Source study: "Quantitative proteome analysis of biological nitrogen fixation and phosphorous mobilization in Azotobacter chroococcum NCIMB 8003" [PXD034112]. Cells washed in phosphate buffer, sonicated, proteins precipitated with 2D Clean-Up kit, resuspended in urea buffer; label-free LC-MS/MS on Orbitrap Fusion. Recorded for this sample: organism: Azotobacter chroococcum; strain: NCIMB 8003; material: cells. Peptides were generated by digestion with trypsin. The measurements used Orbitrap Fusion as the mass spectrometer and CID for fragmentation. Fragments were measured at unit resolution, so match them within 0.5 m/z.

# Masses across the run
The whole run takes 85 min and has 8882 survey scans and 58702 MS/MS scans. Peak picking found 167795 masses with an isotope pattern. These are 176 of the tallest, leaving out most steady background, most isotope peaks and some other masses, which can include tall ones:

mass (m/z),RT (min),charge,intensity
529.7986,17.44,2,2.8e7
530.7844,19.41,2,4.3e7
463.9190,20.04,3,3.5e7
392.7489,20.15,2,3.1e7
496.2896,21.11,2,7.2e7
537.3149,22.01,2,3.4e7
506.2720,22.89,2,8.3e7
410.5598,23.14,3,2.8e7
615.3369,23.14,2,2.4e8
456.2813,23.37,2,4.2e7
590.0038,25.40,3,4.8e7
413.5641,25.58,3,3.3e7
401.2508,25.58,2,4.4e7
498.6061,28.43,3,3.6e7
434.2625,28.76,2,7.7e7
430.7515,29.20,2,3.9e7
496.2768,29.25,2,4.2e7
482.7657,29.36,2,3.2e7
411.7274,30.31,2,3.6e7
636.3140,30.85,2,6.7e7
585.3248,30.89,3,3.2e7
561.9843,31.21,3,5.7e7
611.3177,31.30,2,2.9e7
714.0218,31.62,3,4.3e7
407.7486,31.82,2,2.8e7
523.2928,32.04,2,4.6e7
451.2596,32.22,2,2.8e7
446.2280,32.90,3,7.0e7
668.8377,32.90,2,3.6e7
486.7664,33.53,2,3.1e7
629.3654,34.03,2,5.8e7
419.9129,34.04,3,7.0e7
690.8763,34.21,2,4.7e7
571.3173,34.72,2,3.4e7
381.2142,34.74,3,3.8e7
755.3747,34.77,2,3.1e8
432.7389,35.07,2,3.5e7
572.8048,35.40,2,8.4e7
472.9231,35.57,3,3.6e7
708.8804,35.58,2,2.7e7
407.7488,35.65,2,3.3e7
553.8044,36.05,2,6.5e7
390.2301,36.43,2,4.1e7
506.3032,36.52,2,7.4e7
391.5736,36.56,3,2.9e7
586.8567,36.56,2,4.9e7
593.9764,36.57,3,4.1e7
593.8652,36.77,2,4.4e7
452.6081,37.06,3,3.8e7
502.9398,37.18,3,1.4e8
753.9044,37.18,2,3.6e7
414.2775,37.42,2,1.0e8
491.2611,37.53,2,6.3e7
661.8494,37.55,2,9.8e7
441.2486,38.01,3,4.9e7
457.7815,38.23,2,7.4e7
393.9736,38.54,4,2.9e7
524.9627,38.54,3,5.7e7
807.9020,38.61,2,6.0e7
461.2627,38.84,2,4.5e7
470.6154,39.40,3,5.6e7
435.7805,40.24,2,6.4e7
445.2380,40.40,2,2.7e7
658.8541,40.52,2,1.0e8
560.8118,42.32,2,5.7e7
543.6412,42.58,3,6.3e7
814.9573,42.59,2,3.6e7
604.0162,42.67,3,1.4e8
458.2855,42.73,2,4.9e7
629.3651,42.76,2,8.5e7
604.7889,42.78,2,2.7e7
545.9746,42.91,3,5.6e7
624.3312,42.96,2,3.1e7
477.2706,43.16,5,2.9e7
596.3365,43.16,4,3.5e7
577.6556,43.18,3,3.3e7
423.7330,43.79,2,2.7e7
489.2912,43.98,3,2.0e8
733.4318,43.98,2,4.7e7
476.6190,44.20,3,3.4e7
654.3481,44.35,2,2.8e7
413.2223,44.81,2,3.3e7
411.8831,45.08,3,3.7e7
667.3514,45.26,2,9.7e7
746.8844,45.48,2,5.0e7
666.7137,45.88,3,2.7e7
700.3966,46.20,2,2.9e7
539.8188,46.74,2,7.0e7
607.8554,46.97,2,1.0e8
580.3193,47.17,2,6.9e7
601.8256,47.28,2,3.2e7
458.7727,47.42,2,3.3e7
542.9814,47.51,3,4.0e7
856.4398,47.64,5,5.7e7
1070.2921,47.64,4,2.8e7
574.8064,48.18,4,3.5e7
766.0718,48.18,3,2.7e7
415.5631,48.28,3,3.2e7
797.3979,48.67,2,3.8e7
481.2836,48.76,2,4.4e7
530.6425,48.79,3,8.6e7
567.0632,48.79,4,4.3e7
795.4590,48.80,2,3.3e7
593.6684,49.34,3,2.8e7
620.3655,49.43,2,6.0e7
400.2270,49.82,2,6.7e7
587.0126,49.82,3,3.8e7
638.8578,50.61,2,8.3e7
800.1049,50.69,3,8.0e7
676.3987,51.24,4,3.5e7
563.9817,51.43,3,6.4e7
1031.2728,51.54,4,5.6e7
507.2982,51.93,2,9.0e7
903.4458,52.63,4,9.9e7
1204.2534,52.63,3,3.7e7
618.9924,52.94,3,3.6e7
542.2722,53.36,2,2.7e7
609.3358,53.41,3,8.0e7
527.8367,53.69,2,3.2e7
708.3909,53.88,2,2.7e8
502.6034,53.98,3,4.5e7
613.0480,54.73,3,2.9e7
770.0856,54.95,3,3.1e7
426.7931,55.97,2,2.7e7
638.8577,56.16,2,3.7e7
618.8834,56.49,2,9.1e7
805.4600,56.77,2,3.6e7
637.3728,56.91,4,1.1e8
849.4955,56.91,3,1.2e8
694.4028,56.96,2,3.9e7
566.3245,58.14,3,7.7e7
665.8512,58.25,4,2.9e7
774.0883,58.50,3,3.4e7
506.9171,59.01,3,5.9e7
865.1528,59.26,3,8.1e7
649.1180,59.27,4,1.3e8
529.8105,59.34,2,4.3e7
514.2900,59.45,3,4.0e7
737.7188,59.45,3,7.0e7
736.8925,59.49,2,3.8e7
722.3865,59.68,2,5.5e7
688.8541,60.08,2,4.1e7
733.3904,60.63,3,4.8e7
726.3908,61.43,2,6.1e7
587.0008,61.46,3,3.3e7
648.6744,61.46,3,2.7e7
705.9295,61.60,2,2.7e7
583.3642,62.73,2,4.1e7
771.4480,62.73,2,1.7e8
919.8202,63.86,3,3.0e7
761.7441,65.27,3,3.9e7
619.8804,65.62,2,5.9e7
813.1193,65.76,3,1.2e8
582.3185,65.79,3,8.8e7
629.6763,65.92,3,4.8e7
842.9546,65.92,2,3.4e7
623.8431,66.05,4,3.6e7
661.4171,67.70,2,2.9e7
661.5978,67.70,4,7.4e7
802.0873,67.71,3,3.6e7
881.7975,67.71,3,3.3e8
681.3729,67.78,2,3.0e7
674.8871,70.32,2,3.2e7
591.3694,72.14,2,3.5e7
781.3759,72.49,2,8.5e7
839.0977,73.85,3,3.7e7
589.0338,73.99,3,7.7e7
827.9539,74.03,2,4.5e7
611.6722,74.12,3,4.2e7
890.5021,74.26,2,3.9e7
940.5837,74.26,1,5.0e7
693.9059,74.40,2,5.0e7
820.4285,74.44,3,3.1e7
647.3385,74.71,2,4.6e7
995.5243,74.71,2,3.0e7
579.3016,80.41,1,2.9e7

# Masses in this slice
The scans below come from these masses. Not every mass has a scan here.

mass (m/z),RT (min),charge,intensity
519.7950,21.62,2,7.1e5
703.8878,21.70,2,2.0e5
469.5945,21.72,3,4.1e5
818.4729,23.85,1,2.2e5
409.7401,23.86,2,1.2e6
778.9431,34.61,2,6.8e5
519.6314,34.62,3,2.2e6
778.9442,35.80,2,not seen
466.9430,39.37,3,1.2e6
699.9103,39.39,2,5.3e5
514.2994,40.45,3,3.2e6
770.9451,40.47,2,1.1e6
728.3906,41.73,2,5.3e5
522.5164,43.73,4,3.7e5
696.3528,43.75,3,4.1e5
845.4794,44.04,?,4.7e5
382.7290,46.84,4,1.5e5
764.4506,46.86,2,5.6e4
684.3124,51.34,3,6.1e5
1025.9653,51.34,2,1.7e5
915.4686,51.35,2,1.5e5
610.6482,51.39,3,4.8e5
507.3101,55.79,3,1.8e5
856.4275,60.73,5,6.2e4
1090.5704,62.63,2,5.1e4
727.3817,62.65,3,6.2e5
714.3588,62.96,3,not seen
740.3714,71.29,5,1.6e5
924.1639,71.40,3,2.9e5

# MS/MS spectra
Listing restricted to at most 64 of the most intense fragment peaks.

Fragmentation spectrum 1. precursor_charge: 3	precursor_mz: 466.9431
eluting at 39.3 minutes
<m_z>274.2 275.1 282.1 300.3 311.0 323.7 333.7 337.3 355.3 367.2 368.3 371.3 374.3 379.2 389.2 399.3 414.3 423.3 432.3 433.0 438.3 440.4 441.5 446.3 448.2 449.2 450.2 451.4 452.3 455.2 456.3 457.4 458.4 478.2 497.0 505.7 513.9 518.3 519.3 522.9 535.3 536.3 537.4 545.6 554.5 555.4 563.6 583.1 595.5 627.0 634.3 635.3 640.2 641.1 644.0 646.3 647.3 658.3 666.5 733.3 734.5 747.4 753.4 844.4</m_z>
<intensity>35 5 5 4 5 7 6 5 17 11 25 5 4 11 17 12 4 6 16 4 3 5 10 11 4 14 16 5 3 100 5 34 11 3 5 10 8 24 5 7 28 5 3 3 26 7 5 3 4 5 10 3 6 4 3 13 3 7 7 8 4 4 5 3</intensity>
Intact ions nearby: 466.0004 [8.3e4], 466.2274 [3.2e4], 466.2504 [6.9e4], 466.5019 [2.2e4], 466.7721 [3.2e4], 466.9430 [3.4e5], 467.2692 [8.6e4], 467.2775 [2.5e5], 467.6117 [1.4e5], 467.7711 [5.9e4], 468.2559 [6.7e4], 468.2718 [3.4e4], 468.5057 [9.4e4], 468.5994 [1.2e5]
Peak assignments: y_2+ +VR (274.2), y_3+ +D (389.2), y_4+ +E (518.3), y_5+ +Q (646.3), y_6+ +S (733.3), y_6++ (367.2), y_9++ +IPT (522.9), b_3+ +KLI (355.3), b_6+ +IPT (666.5), b_6++ (333.7), b_7+ +S (753.4), b_8++ +Q (441.5), b_9++ +E (505.7), y_8-H2O++ (457.4), y_9-H2O++ (513.9), b_7-H2O++ (368.3), b_8-H2O++ (432.3), b_10-H2O++ (554.5), y_4+ M+1 (519.3), y_5+ M+1 (647.3), y_6+ M+1 (734.5)
Assignment: KLIIPTSQEDVR - near certain, 99%

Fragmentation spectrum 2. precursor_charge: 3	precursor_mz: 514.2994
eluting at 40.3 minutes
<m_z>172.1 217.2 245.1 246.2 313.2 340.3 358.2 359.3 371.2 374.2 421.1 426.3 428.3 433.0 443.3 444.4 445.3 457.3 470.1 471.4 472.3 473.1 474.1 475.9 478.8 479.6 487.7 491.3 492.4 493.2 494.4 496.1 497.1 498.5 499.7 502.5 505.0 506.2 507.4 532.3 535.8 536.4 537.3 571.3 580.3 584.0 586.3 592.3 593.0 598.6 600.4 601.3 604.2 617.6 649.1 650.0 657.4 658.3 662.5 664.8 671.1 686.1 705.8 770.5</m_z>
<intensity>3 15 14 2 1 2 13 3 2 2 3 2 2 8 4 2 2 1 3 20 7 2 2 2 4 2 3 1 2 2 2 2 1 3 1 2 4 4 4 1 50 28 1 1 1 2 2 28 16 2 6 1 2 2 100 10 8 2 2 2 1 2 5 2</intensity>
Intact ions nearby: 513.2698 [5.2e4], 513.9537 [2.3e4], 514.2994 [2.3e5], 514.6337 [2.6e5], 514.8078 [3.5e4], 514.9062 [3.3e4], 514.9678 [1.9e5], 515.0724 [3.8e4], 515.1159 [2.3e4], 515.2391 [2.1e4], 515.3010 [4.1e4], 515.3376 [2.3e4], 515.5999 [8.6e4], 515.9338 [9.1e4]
Peak assignments: y_12++ (535.8), y_13++ +L (592.3), y_14++ +L (649.1), y_15++ +I (705.8), b_2+ +MI (245.1), b_3+ +L (358.2), b_4+ +L (471.4), a_2+ (217.2), a_4+ (443.3), b_4+ M+1 (472.3)
Assignment: MILLGAPGAGKGTQAR - near certain, 98%

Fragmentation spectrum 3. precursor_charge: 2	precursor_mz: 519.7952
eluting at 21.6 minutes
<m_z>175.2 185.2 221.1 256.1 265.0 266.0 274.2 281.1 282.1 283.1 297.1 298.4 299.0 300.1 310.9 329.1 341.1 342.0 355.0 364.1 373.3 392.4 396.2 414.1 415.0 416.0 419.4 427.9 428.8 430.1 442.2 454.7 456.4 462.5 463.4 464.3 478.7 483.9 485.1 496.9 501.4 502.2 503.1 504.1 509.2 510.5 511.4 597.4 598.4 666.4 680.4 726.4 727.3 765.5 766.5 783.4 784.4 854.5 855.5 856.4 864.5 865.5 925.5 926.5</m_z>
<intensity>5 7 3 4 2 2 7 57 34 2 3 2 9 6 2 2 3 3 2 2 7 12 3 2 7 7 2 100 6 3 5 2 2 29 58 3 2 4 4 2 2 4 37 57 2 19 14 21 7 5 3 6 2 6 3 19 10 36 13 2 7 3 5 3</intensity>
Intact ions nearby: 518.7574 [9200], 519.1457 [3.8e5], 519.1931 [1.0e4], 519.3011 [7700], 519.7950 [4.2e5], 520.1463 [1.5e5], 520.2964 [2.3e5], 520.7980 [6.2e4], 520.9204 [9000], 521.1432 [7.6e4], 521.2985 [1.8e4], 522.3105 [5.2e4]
Peak assignments: y_1+ +R (175.2), y_2+ +V (274.2), y_3+ +V (373.3), y_5+ +SH (597.4), y_5++ (299.0), y_6+ +E (726.4), y_7+ +G (783.4), y_7++ (392.4), y_8+ +A (854.5), y_8++ (427.9), y_9+ +A (925.5), y_9++ (463.4), b_2+ +IA (185.2), b_3+ +A (256.1), b_5+ +GE (442.2), b_7+ +SH (666.4), b_9+ +VV (864.5), y_5+ M+1 (598.4), y_6+ M+1 (727.3), y_7+ M+1 (784.4), y_8+ M+1 (855.5), b_9+ M+1 (865.5), y_9+ M+1 (926.5)
Assignment: IAAGESHVVR - near certain, 99%

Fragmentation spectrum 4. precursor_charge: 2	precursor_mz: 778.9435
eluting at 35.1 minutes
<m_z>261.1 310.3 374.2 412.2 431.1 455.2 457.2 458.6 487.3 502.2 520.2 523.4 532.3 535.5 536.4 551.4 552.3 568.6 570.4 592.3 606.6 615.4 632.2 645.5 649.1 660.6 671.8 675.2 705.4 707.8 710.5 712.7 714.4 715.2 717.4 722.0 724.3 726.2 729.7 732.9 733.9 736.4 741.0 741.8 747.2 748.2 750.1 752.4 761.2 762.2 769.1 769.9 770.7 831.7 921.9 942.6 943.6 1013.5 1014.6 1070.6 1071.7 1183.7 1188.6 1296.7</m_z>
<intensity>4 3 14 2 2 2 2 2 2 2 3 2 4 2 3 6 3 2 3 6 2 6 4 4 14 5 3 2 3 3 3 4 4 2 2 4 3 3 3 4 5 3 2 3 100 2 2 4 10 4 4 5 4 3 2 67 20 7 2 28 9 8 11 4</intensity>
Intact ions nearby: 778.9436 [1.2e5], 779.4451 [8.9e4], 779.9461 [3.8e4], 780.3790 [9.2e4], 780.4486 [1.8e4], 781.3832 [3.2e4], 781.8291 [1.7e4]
Relative to scan 2, this peptide measures about 16.00 Da heavier. The peaks in common include scan 2's y_14++. Moved by the same mass: that scan's b_2+ to 261.1, b_4+ to 487.3.
Peak assignments: y_5+ (532.3), y_7+ +GK (717.4), y_10+ +PGA (942.6), y_11+ +A (1013.5), y_12+ +G (1070.6), y_14+ +LL (1296.7), y_14++ (649.1), b_2+ +M(+15.99)I (261.1), b_4+ +LL (487.3), b_6+ +GA (615.4), y_4-H2O+ (457.2), y_3+ or b_3+ (374.2), y_10+ M+1 (943.6), y_11+ M+1 (1014.6), y_12+ M+1 (1071.7)
Assignment: M(+15.99)ILLGAPGAGKGTQAR - near certain, 99%

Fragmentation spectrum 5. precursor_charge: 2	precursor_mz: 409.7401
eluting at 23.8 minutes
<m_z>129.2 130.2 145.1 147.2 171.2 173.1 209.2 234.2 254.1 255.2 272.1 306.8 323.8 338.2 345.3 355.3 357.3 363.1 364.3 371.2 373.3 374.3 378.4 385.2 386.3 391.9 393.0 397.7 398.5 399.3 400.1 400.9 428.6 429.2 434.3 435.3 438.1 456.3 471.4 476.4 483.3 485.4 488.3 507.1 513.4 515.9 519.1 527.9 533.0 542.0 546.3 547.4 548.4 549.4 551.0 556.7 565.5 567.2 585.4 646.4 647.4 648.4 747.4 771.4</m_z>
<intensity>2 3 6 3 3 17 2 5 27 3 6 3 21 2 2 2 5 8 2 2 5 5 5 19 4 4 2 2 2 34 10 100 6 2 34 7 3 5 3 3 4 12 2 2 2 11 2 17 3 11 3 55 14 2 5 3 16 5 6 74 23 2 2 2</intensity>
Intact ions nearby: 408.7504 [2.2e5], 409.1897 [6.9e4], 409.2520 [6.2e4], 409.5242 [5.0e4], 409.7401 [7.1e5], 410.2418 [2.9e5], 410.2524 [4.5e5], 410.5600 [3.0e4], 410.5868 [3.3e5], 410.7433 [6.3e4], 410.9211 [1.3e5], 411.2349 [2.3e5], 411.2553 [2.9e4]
Peak assignments: y_1+ +K (147.2), y_2+ +S (234.2), y_3+ +E (363.1), y_4+ +A (434.3), y_5+ +L (547.4), y_6+ +V (646.4), y_6++ (323.8), y_7+ +T (747.4), b_2+ +AT (173.1), b_4+ +VL (385.2), b_5+ +A (456.3), b_6+ +E (585.4), y_1-H2O+ (129.2), y_1-NH3+ (130.2), y_3-H2O+ (345.3), b_3-H2O+ (254.1), b_6-H2O+ (567.2), a_2+ (145.1), a_4+ (357.3), prec-H2O++ (400.9), y_3+ M+1 (364.3), b_4+ M+1 (386.3), y_4+ M+1 (435.3), y_5+ M+1 (548.4), y_6+ M+1 (647.4)
Assignment: ATVLAESK - near certain, 99%

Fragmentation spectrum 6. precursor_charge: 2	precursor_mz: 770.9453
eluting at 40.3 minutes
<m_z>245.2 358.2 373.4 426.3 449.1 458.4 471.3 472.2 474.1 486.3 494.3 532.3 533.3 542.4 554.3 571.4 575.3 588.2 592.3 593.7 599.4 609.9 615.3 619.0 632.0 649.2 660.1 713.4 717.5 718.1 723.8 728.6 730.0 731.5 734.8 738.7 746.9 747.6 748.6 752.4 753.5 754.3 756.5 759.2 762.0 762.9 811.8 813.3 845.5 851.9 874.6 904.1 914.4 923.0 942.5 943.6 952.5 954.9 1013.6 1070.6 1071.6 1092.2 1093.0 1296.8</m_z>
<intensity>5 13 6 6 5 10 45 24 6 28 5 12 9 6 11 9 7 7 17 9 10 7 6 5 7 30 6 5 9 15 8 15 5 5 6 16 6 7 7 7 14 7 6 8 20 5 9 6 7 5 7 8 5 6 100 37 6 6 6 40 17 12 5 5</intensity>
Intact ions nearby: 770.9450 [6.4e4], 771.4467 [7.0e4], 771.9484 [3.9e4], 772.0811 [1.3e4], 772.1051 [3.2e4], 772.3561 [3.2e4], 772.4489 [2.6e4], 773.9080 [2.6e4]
The same neutral mass as scan 2, in a different charge state and at about the same time. Shared peaks include scan 2's b_2+, b_3+, b_4+, y_13++ and y_14++.
Peak assignments: y_5+ (532.3), y_7+ +GK (717.5), y_9+ +GA (845.5), y_10+ +P (942.5), y_11+ +A (1013.6), y_12+ +G (1070.6), y_13++ +L (592.3), y_14+ +L (1296.8), y_14++ (649.2), b_2+ +MI (245.2), b_3+ +L (358.2), b_4+ +L (471.3), b_6+ +GA (599.4), b_8+ +PG (753.5), y_4-NH3+ (458.4), a_6+ (571.4), prec-H2O++ (762.0), y_10+ M+1 (943.6), y_12+ M+1 (1071.6)
Assignment: MILLGAPGAGKGTQAR - near certain, 99%

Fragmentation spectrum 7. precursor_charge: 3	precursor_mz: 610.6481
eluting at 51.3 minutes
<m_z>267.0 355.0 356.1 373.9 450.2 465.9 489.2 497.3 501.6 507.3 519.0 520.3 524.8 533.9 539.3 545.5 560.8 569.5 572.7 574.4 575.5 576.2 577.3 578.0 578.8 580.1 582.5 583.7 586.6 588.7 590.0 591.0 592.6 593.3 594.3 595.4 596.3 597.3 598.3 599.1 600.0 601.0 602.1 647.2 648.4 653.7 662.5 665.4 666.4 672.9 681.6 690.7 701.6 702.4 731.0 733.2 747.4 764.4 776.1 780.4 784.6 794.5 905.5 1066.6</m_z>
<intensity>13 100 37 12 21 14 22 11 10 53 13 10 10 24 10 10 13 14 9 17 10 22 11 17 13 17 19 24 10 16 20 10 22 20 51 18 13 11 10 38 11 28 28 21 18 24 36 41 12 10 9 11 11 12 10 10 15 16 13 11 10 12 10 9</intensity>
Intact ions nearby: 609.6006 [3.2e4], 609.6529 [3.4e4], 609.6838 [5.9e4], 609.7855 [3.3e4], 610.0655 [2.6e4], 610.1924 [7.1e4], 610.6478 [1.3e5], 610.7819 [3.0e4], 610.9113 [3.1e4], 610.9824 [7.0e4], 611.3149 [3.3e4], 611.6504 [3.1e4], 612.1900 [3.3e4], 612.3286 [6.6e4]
Peak assignments: y_4+ (450.2), y_5+ +G (507.3), y_6+ +S (594.3), y_7+ +A (665.4), y_8+ +V (764.4), b_6+ (574.4), b_10+ (1066.6), b_10++ (533.9), b_13++ +VAS (662.5), y_8-NH3+ (747.4), y_6+ M+1 (595.4), y_7+ M+1 (666.4)
Assignment: GKTSVTDFMVVASGTSSR - near certain, 99%

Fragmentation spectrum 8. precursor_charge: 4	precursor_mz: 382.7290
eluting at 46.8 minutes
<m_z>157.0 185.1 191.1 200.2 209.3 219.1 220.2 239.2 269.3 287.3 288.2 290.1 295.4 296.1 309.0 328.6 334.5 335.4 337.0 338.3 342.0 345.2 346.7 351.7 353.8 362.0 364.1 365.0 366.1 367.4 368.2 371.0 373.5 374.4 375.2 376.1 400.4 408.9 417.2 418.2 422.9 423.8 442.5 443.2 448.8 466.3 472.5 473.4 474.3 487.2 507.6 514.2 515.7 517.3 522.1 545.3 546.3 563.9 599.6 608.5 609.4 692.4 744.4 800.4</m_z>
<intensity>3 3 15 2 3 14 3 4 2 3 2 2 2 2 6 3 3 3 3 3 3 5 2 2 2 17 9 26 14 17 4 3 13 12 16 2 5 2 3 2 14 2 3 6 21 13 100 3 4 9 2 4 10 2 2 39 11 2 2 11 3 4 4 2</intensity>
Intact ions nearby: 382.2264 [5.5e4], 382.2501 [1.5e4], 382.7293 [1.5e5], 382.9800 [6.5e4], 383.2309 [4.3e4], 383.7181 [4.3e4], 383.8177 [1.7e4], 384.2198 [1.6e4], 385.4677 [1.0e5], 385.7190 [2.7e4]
Peak assignments: y_3+ +LER (417.2), y_4+ +K (545.3), y_7++ +DIA (422.9), y_8++ +E (487.2), y_10++ +LE (608.5), y_11+++ +K (448.8), y_12+++ +A (472.5), b_2+ +LA (185.1), y_4+ M+1 (546.3)
Assignment: LAKLEEDIAKLER - near certain, 98%

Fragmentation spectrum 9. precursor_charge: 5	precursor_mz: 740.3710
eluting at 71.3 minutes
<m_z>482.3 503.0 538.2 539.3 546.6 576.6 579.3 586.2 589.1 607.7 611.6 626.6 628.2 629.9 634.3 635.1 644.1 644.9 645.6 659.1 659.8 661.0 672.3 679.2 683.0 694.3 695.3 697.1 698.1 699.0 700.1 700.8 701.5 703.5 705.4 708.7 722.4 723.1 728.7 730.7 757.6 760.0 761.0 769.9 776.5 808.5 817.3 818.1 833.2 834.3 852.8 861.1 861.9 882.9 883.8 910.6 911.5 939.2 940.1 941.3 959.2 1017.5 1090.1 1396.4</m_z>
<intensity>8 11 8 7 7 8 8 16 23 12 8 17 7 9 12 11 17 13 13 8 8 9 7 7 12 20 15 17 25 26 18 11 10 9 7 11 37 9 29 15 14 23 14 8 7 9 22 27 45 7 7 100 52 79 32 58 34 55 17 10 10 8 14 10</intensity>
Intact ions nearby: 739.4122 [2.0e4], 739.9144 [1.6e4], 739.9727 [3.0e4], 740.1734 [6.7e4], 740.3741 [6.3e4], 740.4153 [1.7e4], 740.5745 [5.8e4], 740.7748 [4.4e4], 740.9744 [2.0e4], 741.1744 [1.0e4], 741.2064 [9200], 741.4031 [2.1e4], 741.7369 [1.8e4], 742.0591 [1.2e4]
Peak assignments: y_12++ (760.0), y_14++ +SD (861.1), y_15++ +V (910.6), b_11++ (634.3), b_12++ +Q(+0.98) (699.0), b_15++ +PGD (833.2), b_16++ +V (882.9), b_16+++ (589.1), b_17++ +L (939.2), b_18+++ +V (659.8), b_20++ +SD (1090.1)
Assignment: VIHDIAEM(+15.99)DKVQ(+0.98)PGDVLVSDMTDPDWEPIMKR selected as M+1 - toss-up, 55% / VIHDIAEM(+15.99)DKVQPGDVLVSDMTDPDWEPIMKR selected as M+2 - long shot, 35%

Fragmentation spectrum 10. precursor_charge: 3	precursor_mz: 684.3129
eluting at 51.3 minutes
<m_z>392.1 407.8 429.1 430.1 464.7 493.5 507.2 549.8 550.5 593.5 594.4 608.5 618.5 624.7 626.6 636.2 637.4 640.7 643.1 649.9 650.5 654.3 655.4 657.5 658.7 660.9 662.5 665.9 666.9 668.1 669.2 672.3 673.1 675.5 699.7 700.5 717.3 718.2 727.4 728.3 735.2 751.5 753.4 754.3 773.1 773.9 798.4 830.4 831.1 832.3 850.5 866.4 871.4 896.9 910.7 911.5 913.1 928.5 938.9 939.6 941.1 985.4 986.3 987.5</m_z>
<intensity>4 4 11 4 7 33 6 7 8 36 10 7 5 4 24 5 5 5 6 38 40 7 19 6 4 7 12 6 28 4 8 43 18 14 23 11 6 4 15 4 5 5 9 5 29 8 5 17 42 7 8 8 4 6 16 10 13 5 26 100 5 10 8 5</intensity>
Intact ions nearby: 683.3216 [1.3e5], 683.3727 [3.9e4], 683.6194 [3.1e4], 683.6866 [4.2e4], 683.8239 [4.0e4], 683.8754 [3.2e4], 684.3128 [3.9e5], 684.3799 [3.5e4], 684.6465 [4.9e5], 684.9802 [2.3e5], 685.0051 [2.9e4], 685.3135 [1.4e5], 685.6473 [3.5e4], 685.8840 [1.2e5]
Peak assignments: y_6+ (727.4), y_8+ +GS (871.4), y_9+ +G (928.5), y_10+ +G (985.4), y_11++ +L (549.8), y_12++ +S (593.5), y_13++ +I (649.9), y_14++ +V (699.7), y_15++ +F (773.1), y_16++ +D (830.4), y_17++ +C(+57.02) (910.7), y_18++ +G (938.9), y_18+++ (626.6), y_19+++ +S (655.4), b_4+ (392.1), b_5+ +D (507.2), b_6+ +F (654.3), b_7+ +V (753.4), b_8+ +I (866.4), b_6-H2O+ (636.2), b_7-H2O+ (735.2), y_10++ or y_4+ (493.5), y_6+ M+1 (728.3), b_7+ M+1 (754.3)
Assignment: SSGC(+57.02)DFVISLGGGSPHDC(+57.02)AK - near certain, 99%

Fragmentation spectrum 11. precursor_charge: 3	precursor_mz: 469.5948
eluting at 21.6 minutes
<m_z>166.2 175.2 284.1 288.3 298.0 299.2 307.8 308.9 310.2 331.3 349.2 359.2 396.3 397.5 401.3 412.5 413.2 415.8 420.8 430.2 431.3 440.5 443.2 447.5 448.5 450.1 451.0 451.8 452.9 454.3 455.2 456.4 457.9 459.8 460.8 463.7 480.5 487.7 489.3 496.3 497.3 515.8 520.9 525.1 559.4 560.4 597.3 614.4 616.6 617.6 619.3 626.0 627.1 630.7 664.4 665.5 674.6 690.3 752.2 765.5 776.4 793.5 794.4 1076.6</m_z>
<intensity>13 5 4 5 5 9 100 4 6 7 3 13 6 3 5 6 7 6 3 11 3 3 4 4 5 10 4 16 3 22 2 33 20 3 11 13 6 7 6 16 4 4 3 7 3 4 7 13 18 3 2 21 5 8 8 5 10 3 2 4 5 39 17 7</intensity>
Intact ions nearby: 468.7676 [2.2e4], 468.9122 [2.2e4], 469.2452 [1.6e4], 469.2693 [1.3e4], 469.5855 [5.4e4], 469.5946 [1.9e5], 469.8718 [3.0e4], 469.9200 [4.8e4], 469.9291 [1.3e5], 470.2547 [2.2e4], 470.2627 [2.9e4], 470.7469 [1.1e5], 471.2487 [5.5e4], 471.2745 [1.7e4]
Peak assignments: y_1+ +R (175.2), y_2+ +R (331.3), y_2++ (166.2), y_5+ +PGE (614.4), y_5++ (307.8), y_8++ +PAE (456.4), y_9++ +E (520.9), y_11++ +PL (626.0), b_4+ (496.3), b_6+ +PA (664.4), b_7+ +E (793.5), b_10+ +PGE (1076.6), y_5-NH3+ (597.3), b_7-NH3+ (776.4), prec-H2O+++ (463.7), b_4+ M+1 (497.3), b_7+ M+1 (794.4)
Assignment: RPLEPAEPGERR - near certain, 99%

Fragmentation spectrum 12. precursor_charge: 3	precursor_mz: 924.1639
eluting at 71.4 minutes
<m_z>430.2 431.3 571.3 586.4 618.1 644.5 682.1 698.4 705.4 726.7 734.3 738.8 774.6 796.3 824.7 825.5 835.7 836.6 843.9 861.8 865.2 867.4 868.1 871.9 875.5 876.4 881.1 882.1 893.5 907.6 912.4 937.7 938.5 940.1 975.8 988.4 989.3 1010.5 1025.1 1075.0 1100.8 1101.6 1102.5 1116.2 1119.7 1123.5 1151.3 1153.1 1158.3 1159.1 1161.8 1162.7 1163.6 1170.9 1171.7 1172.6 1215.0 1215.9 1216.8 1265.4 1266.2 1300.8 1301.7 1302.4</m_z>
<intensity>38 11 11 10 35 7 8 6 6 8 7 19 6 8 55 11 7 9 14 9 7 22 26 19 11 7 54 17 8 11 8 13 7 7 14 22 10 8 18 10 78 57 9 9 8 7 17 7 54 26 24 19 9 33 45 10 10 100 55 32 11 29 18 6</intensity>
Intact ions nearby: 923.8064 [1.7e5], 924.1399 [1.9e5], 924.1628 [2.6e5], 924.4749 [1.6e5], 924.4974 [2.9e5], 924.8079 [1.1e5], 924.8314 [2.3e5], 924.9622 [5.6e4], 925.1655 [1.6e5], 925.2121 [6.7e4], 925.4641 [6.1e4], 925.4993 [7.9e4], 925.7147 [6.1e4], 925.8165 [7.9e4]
Peak assignments: y_4+ (430.2), y_11++ (618.1), y_12++ +Q (682.1), y_13++ +L (738.8), y_15++ +GD (824.7), y_16++ +L (881.1), y_17++ +L (937.7), y_18++ +T (988.4), y_20++ +PQ (1100.8), y_20+++ (734.3), y_21++ +D (1158.3), y_22++ +D (1215.9), y_23++ +V (1265.4), y_23+++ (843.9), y_24++ +A (1300.8), b_6+ (571.3), b_10+ (1010.5), b_11+ +L (1123.5), b_17++ (868.1), b_22++ (1170.9), y_10-H2O+ (1119.7), b_8+ or y_14++ (796.3), y_4+ M+1 (431.3)
Assignment: VAAVDDPQTLLGDLQPTGERYTLAAR - near certain, 99%

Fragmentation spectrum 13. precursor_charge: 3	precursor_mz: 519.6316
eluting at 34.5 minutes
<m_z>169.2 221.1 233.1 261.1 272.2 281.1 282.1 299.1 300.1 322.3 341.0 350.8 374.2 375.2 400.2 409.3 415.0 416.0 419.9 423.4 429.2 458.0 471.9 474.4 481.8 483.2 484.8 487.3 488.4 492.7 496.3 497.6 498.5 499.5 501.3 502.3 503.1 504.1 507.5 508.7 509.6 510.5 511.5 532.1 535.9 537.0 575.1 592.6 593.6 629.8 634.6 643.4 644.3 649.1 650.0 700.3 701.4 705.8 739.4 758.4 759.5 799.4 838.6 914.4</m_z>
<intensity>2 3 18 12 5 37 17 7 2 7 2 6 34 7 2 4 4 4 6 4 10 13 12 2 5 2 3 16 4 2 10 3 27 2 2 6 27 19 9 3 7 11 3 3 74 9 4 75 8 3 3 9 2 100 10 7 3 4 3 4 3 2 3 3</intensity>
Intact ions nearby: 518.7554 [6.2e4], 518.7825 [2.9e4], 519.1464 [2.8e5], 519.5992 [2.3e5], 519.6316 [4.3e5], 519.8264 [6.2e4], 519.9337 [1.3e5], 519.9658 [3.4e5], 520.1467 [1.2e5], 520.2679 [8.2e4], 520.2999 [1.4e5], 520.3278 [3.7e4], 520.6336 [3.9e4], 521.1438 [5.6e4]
The same neutral mass as scan 4, at another charge. The peaks in common include scan 4's b_2+, b_4+ and y_14++.
Peak assignments: y_9++ (423.4), y_10++ +P (471.9), y_11++ +A (507.5), y_12++ +G (535.9), y_14++ +LL (649.1), b_2+ +M(+15.99)I (261.1), b_4+ +LL (487.3), y_6-NH3+ (643.4), y_11-H2O++ (498.5), a_2+ (233.1), y_3+ or b_3+ (374.2), y_13++ or b_13++ (592.6), b_4+ M+1 (488.4), y_6-NH3+ M+1 (644.3)
Assignment: M(+15.99)ILLGAPGAGKGTQAR - near certain, 99%

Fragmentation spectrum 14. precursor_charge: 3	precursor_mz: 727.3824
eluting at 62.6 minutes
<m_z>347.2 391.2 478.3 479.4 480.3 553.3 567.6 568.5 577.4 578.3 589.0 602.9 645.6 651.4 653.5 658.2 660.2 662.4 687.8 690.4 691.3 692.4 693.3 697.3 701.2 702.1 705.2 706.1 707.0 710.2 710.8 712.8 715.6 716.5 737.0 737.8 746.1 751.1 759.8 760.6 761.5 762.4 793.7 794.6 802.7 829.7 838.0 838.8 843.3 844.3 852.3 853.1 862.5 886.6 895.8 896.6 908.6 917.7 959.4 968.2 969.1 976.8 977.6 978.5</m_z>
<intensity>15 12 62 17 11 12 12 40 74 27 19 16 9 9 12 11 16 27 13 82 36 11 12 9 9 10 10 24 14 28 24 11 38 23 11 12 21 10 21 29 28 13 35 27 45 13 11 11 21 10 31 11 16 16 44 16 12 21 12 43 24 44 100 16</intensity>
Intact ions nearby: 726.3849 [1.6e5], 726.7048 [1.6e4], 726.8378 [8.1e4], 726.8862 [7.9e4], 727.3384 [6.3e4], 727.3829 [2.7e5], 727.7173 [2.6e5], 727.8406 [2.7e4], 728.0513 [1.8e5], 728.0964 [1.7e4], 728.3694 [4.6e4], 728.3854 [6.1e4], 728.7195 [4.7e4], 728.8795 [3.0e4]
Peak assignments: y_3+ +TAR (347.2), y_4+ +M (478.3), y_5+ +V (577.4), y_6+ +L (690.4), y_7+ +A (761.5), y_16++ (838.0), y_17++ +D (895.8), b_3+ +NLY (391.2), b_6+ +DGV (662.4), b_11++ (602.9), b_14++ +NTA (746.1), b_15++ +L (802.7), b_16++ +V (852.3), b_17++ +M (917.7), b_18++ +T (968.2), b_15-H2O++ (793.7), y_12++ or b_12++ (660.2), y_8+ or b_8+ (862.5), y_4+ M+1 (479.4), y_5+ M+1 (578.3), y_6+ M+1 (691.3), y_7+ M+1 (762.4)
Assignment: NLYDGVAEKDVNTALVMTAR - near certain, 99%

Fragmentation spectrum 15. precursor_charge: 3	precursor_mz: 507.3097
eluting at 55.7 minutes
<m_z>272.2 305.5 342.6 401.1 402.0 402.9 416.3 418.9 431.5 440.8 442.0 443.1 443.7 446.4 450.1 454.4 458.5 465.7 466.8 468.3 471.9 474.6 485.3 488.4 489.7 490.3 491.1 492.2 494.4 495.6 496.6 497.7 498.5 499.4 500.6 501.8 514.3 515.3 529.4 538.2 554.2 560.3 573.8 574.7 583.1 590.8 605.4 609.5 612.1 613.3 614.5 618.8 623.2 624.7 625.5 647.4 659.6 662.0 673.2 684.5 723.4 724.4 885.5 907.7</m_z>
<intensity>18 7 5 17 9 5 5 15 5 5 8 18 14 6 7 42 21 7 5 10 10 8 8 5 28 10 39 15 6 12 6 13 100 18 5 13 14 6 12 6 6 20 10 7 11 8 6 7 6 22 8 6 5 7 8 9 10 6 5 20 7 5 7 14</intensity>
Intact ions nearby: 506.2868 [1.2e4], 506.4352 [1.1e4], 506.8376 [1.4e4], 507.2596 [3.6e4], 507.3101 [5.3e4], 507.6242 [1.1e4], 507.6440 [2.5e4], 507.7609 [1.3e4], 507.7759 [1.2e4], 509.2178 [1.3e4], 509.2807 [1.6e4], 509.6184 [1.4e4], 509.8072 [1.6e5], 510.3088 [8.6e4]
Peak assignments: y_2+ +PR (272.2), y_3+ +E (401.1), y_4+ +I (514.3), y_5+ +V (613.3), y_6+ +A (684.5), b_7+ (723.4), b_8++ +I (418.9), b_9+ +A (907.7), b_9++ (454.4), b_11++ +VI (560.3), a_5+ (485.3), y_4+ M+1 (515.3), y_5+ M+1 (614.5)
Assignment: RVGEAPIIAVIEPR - near certain, 99%

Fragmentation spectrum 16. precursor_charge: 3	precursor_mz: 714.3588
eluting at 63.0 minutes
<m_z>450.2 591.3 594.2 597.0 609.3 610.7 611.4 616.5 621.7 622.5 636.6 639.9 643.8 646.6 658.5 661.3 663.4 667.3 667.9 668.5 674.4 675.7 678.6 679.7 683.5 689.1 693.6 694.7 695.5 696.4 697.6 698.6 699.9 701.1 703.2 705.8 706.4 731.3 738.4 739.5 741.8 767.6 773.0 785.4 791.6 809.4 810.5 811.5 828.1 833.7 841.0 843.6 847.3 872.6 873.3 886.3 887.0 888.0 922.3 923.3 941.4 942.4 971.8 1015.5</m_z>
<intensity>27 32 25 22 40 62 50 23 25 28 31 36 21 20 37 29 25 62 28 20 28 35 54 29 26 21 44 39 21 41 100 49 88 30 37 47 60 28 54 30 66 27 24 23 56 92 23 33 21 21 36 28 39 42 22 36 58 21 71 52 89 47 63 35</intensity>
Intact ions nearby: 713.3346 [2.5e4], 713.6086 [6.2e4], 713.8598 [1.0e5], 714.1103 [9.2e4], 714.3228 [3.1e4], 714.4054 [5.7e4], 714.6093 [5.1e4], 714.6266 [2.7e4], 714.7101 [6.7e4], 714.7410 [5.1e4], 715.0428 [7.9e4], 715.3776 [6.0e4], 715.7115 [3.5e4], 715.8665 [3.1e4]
Peak assignments: none
Assignment: no reliable match

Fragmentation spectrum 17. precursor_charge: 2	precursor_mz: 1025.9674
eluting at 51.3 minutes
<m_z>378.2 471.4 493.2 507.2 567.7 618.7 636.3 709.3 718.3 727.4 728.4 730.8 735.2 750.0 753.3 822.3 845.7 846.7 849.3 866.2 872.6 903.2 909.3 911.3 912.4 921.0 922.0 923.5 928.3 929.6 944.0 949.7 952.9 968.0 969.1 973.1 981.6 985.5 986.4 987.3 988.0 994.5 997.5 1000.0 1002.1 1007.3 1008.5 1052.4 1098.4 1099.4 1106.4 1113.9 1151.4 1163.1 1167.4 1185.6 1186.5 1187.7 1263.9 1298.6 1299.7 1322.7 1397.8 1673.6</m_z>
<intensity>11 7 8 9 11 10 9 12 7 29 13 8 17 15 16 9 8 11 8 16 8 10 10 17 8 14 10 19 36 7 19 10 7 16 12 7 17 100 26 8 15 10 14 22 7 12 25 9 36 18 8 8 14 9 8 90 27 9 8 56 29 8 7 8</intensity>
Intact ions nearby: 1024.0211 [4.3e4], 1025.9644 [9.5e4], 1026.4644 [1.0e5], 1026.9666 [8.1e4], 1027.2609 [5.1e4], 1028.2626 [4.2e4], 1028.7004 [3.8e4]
The same neutral mass as scan 10, at another charge and at about the same time. Shared peaks include that scan's b_5+, b_7+, b_8+, y_6+, y_9+ and y_10+.
Peak assignments: y_3+ +C(+57.02)AK (378.2), y_4+ +D (493.2), y_6+ +PH (727.4), y_9+ +GGS (928.3), y_10+ +G (985.5), y_11+ +L (1098.4), y_12+ +S (1185.6), y_13+ +I (1298.6), y_14+ +V (1397.8), b_5+ (507.2), b_7+ +FV (753.3), b_8+ +I (866.2), b_17+ (1673.6), b_19++ +C(+57.02)A (952.9), y_6-H2O+ (709.3), y_9-NH3+ (911.3), b_6-H2O+ (636.3), b_7-H2O+ (735.2), y_6+ M+1 (728.4), y_9-NH3+ M+1 (912.4), y_10+ M+1 (986.4), y_11+ M+1 (1099.4), y_12+ M+1 (1186.5), y_13+ M+1 (1299.7)
Assignment: SSGC(+57.02)DFVISLGGGSPHDC(+57.02)AK - near certain, 99%

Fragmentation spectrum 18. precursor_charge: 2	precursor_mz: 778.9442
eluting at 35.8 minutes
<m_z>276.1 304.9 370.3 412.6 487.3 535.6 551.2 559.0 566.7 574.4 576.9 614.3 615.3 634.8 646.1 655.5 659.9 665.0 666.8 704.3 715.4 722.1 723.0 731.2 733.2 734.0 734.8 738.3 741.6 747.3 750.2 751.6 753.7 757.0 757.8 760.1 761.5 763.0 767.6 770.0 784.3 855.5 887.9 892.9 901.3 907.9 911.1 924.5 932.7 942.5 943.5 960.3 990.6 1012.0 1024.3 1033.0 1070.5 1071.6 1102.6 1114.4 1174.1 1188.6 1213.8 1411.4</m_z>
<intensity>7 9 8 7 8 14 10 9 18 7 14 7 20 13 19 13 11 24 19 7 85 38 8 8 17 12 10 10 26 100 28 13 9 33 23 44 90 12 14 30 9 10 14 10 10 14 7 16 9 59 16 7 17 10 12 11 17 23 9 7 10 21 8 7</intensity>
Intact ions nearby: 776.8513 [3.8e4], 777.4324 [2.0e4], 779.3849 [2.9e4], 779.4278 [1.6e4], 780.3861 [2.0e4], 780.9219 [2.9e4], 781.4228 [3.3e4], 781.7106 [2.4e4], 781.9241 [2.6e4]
Same precursor as scan 4. Shared peaks include scan 4's b_4+, b_6+, y_10+ and y_12+.
Peak assignments: y_10+ (942.5), y_12+ +GA (1070.5), b_4+ (487.3), b_6+ +GA (615.3), y_10-H2O+ (924.5), prec-H2O++ (770.0), y_10+ M+1 (943.5)
Assignment: M(+15.99)ILLGAPGAGKGTQAR - toss-up, 60% / something else - toss-up, 40%

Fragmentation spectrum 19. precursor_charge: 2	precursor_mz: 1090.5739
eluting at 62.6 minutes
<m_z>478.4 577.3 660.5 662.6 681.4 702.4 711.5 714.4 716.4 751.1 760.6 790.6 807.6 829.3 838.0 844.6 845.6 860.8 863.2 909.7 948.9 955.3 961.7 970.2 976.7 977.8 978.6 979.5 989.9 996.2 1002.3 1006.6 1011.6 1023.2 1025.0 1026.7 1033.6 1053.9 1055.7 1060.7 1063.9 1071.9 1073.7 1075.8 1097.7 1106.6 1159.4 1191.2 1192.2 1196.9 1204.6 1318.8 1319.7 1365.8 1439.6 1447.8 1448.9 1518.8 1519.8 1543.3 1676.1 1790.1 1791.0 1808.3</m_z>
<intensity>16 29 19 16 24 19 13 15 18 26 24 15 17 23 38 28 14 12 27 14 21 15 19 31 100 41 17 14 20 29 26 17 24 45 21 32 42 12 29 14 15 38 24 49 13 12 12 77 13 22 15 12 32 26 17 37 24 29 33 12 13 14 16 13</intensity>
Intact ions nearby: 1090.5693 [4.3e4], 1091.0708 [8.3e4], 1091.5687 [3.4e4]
The same neutral mass as scan 14, at another charge and at about the same time. The peaks in common include scan 14's b_6+, y_4+, y_5+ and y_16++.
Peak assignments: y_4+ (478.4), y_5+ +V (577.3), y_9+ (976.7), y_10+ +V (1075.8), y_12+ +KD (1318.8), y_13+ +E (1447.8), y_14+ +A (1518.8), y_16++ +GV (838.0), y_17+ +D (1790.1), y_19++ +LY (1033.6), b_6+ (662.6), b_11+ (1204.6), b_7-NH3+ (716.4), y_9+ M+1 (977.8), y_13+ M+1 (1448.9), y_14+ M+1 (1519.8), y_17+ M+1 (1791.0)
Assignment: NLYDGVAEKDVNTALVMTAR - near certain, 99%

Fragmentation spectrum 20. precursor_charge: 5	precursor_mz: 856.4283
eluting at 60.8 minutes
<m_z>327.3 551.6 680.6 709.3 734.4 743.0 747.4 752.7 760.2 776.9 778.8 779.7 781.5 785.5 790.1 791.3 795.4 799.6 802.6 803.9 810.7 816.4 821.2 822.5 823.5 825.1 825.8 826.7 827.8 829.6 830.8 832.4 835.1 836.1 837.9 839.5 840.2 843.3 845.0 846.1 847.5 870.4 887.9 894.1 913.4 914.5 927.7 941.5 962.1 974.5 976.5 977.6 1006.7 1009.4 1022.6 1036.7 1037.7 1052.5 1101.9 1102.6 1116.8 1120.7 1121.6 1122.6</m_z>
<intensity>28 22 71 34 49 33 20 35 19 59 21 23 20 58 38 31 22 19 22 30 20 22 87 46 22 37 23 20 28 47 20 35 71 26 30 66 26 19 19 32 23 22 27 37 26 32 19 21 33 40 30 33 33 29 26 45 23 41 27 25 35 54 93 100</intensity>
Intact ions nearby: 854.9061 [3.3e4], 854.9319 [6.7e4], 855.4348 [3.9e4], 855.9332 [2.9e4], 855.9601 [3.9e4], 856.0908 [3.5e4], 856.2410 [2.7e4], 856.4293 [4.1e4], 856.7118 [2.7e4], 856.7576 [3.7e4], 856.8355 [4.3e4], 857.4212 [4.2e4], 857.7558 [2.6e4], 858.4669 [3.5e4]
Peak assignments: none
Assignment: not identified

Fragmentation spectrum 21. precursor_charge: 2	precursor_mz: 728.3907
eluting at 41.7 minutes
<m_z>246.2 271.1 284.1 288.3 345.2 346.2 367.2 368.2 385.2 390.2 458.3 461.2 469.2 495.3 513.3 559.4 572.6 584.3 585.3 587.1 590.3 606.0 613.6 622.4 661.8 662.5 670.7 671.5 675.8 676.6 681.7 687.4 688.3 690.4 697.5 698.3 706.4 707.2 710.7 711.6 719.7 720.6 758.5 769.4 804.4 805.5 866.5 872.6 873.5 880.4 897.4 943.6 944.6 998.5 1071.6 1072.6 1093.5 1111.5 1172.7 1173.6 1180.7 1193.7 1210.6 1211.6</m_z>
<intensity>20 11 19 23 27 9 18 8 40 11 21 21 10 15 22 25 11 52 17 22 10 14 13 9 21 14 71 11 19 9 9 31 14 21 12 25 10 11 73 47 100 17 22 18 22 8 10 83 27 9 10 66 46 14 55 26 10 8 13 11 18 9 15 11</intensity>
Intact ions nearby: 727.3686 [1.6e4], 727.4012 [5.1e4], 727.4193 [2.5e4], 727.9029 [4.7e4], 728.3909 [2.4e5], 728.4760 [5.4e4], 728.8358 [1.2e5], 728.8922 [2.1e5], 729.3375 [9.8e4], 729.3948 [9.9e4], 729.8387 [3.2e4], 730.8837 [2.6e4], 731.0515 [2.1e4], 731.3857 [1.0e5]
Peak assignments: y_2+ +AR (246.2), y_3+ +V (345.2), y_4+ +L (458.3), y_5+ +T (559.4), y_6+ +Q (687.4), y_7+ +A (758.5), y_8+ +N (872.6), y_9+ +A (943.6), y_10+ +Q (1071.6), y_11+ +T (1172.7), y_12++ +A (622.4), b_3+ +DPA (284.1), b_4+ +T (385.2), b_5+ +Q (513.3), b_6+ +A (584.3), b_7+ +N (698.3), b_8+ +A (769.4), b_9+ +Q (897.4), b_10+ +T (998.5), b_11+ +L (1111.5), b_12+ +V (1210.6), b_4-H2O+ (367.2), b_5-H2O+ (495.3), b_9-NH3+ (880.4), b_11-H2O+ (1093.5), prec-H2O++ (719.7), b_6+ M+1 (585.3), y_6+ M+1 (688.3), y_8+ M+1 (873.5), y_9+ M+1 (944.6), y_10+ M+1 (1072.6), y_11+ M+1 (1173.6), b_12+ M+1 (1211.6)
Assignment: DPATQANAQTLVAR - near certain, 99%

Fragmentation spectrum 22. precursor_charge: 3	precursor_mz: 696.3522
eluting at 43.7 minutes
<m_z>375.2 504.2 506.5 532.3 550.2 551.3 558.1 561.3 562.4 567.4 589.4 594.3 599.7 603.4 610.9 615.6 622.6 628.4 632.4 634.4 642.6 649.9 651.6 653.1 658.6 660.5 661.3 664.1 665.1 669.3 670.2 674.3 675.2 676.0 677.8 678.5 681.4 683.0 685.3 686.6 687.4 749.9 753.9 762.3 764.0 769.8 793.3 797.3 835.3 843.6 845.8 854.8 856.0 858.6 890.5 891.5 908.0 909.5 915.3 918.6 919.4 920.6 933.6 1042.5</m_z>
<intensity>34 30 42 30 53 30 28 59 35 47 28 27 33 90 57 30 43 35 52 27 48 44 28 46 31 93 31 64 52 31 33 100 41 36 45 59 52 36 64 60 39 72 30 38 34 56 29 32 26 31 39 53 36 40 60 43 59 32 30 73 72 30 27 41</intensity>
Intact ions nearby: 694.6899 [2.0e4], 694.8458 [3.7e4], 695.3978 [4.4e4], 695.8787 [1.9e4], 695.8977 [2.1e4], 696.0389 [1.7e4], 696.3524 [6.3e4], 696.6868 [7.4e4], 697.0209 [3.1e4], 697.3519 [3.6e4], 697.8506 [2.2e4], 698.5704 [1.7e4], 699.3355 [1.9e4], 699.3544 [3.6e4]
Peak assignments: y_3+ +SLR (375.2), y_4+ +E (504.2), y_5+ +G (561.3), y_6+ +I (674.3), y_8+ +SE (890.5), y_14++ (769.8), y_18++ (918.6), b_7+ (550.2), b_16++ (764.0), b_10-H2O+ (793.3), y_6+ M+1 (675.2), y_8+ M+1 (891.5)
Assignment: GGHGAGIGGFKEESEIGESLR - near certain, 99%

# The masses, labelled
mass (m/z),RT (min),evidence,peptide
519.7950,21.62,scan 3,IAAGESHVVR
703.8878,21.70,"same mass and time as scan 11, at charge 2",RPLEPAEPGERR
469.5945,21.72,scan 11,RPLEPAEPGERR
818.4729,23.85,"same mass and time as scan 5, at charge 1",ATVLAESK
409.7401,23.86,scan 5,ATVLAESK
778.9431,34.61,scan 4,M(+15.99)ILLGAPGAGKGTQAR
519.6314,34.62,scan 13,M(+15.99)ILLGAPGAGKGTQAR
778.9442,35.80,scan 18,M(+15.99)ILLGAPGAGKGTQAR (uncertain)
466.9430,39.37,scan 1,KLIIPTSQEDVR
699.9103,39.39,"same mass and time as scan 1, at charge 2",KLIIPTSQEDVR
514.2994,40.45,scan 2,MILLGAPGAGKGTQAR
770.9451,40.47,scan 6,MILLGAPGAGKGTQAR
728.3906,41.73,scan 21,DPATQANAQTLVAR
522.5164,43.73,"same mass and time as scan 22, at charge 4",GGHGAGIGGFKEESEIGESLR
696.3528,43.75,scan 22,GGHGAGIGGFKEESEIGESLR
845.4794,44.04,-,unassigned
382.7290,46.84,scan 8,LAKLEEDIAKLER
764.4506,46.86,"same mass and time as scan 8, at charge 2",LAKLEEDIAKLER
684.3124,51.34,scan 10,SSGC(+57.02)DFVISLGGGSPHDC(+57.02)AK
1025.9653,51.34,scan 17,SSGC(+57.02)DFVISLGGGSPHDC(+57.02)AK
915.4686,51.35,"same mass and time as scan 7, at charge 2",GKTSVTDFMVVASGTSSR
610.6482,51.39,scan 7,GKTSVTDFMVVASGTSSR
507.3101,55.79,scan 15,RVGEAPIIAVIEPR
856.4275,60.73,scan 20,unassigned
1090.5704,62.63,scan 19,NLYDGVAEKDVNTALVMTAR
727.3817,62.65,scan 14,NLYDGVAEKDVNTALVMTAR
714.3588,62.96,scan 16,unassigned
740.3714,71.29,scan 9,VIHDIAEM(+15.99)DKVQ(+0.98)PGDVLVSDMTDPDWEPIMKR selected as M+1 (uncertain)
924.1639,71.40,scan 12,VAAVDDPQTLLGDLQPTGERYTLAAR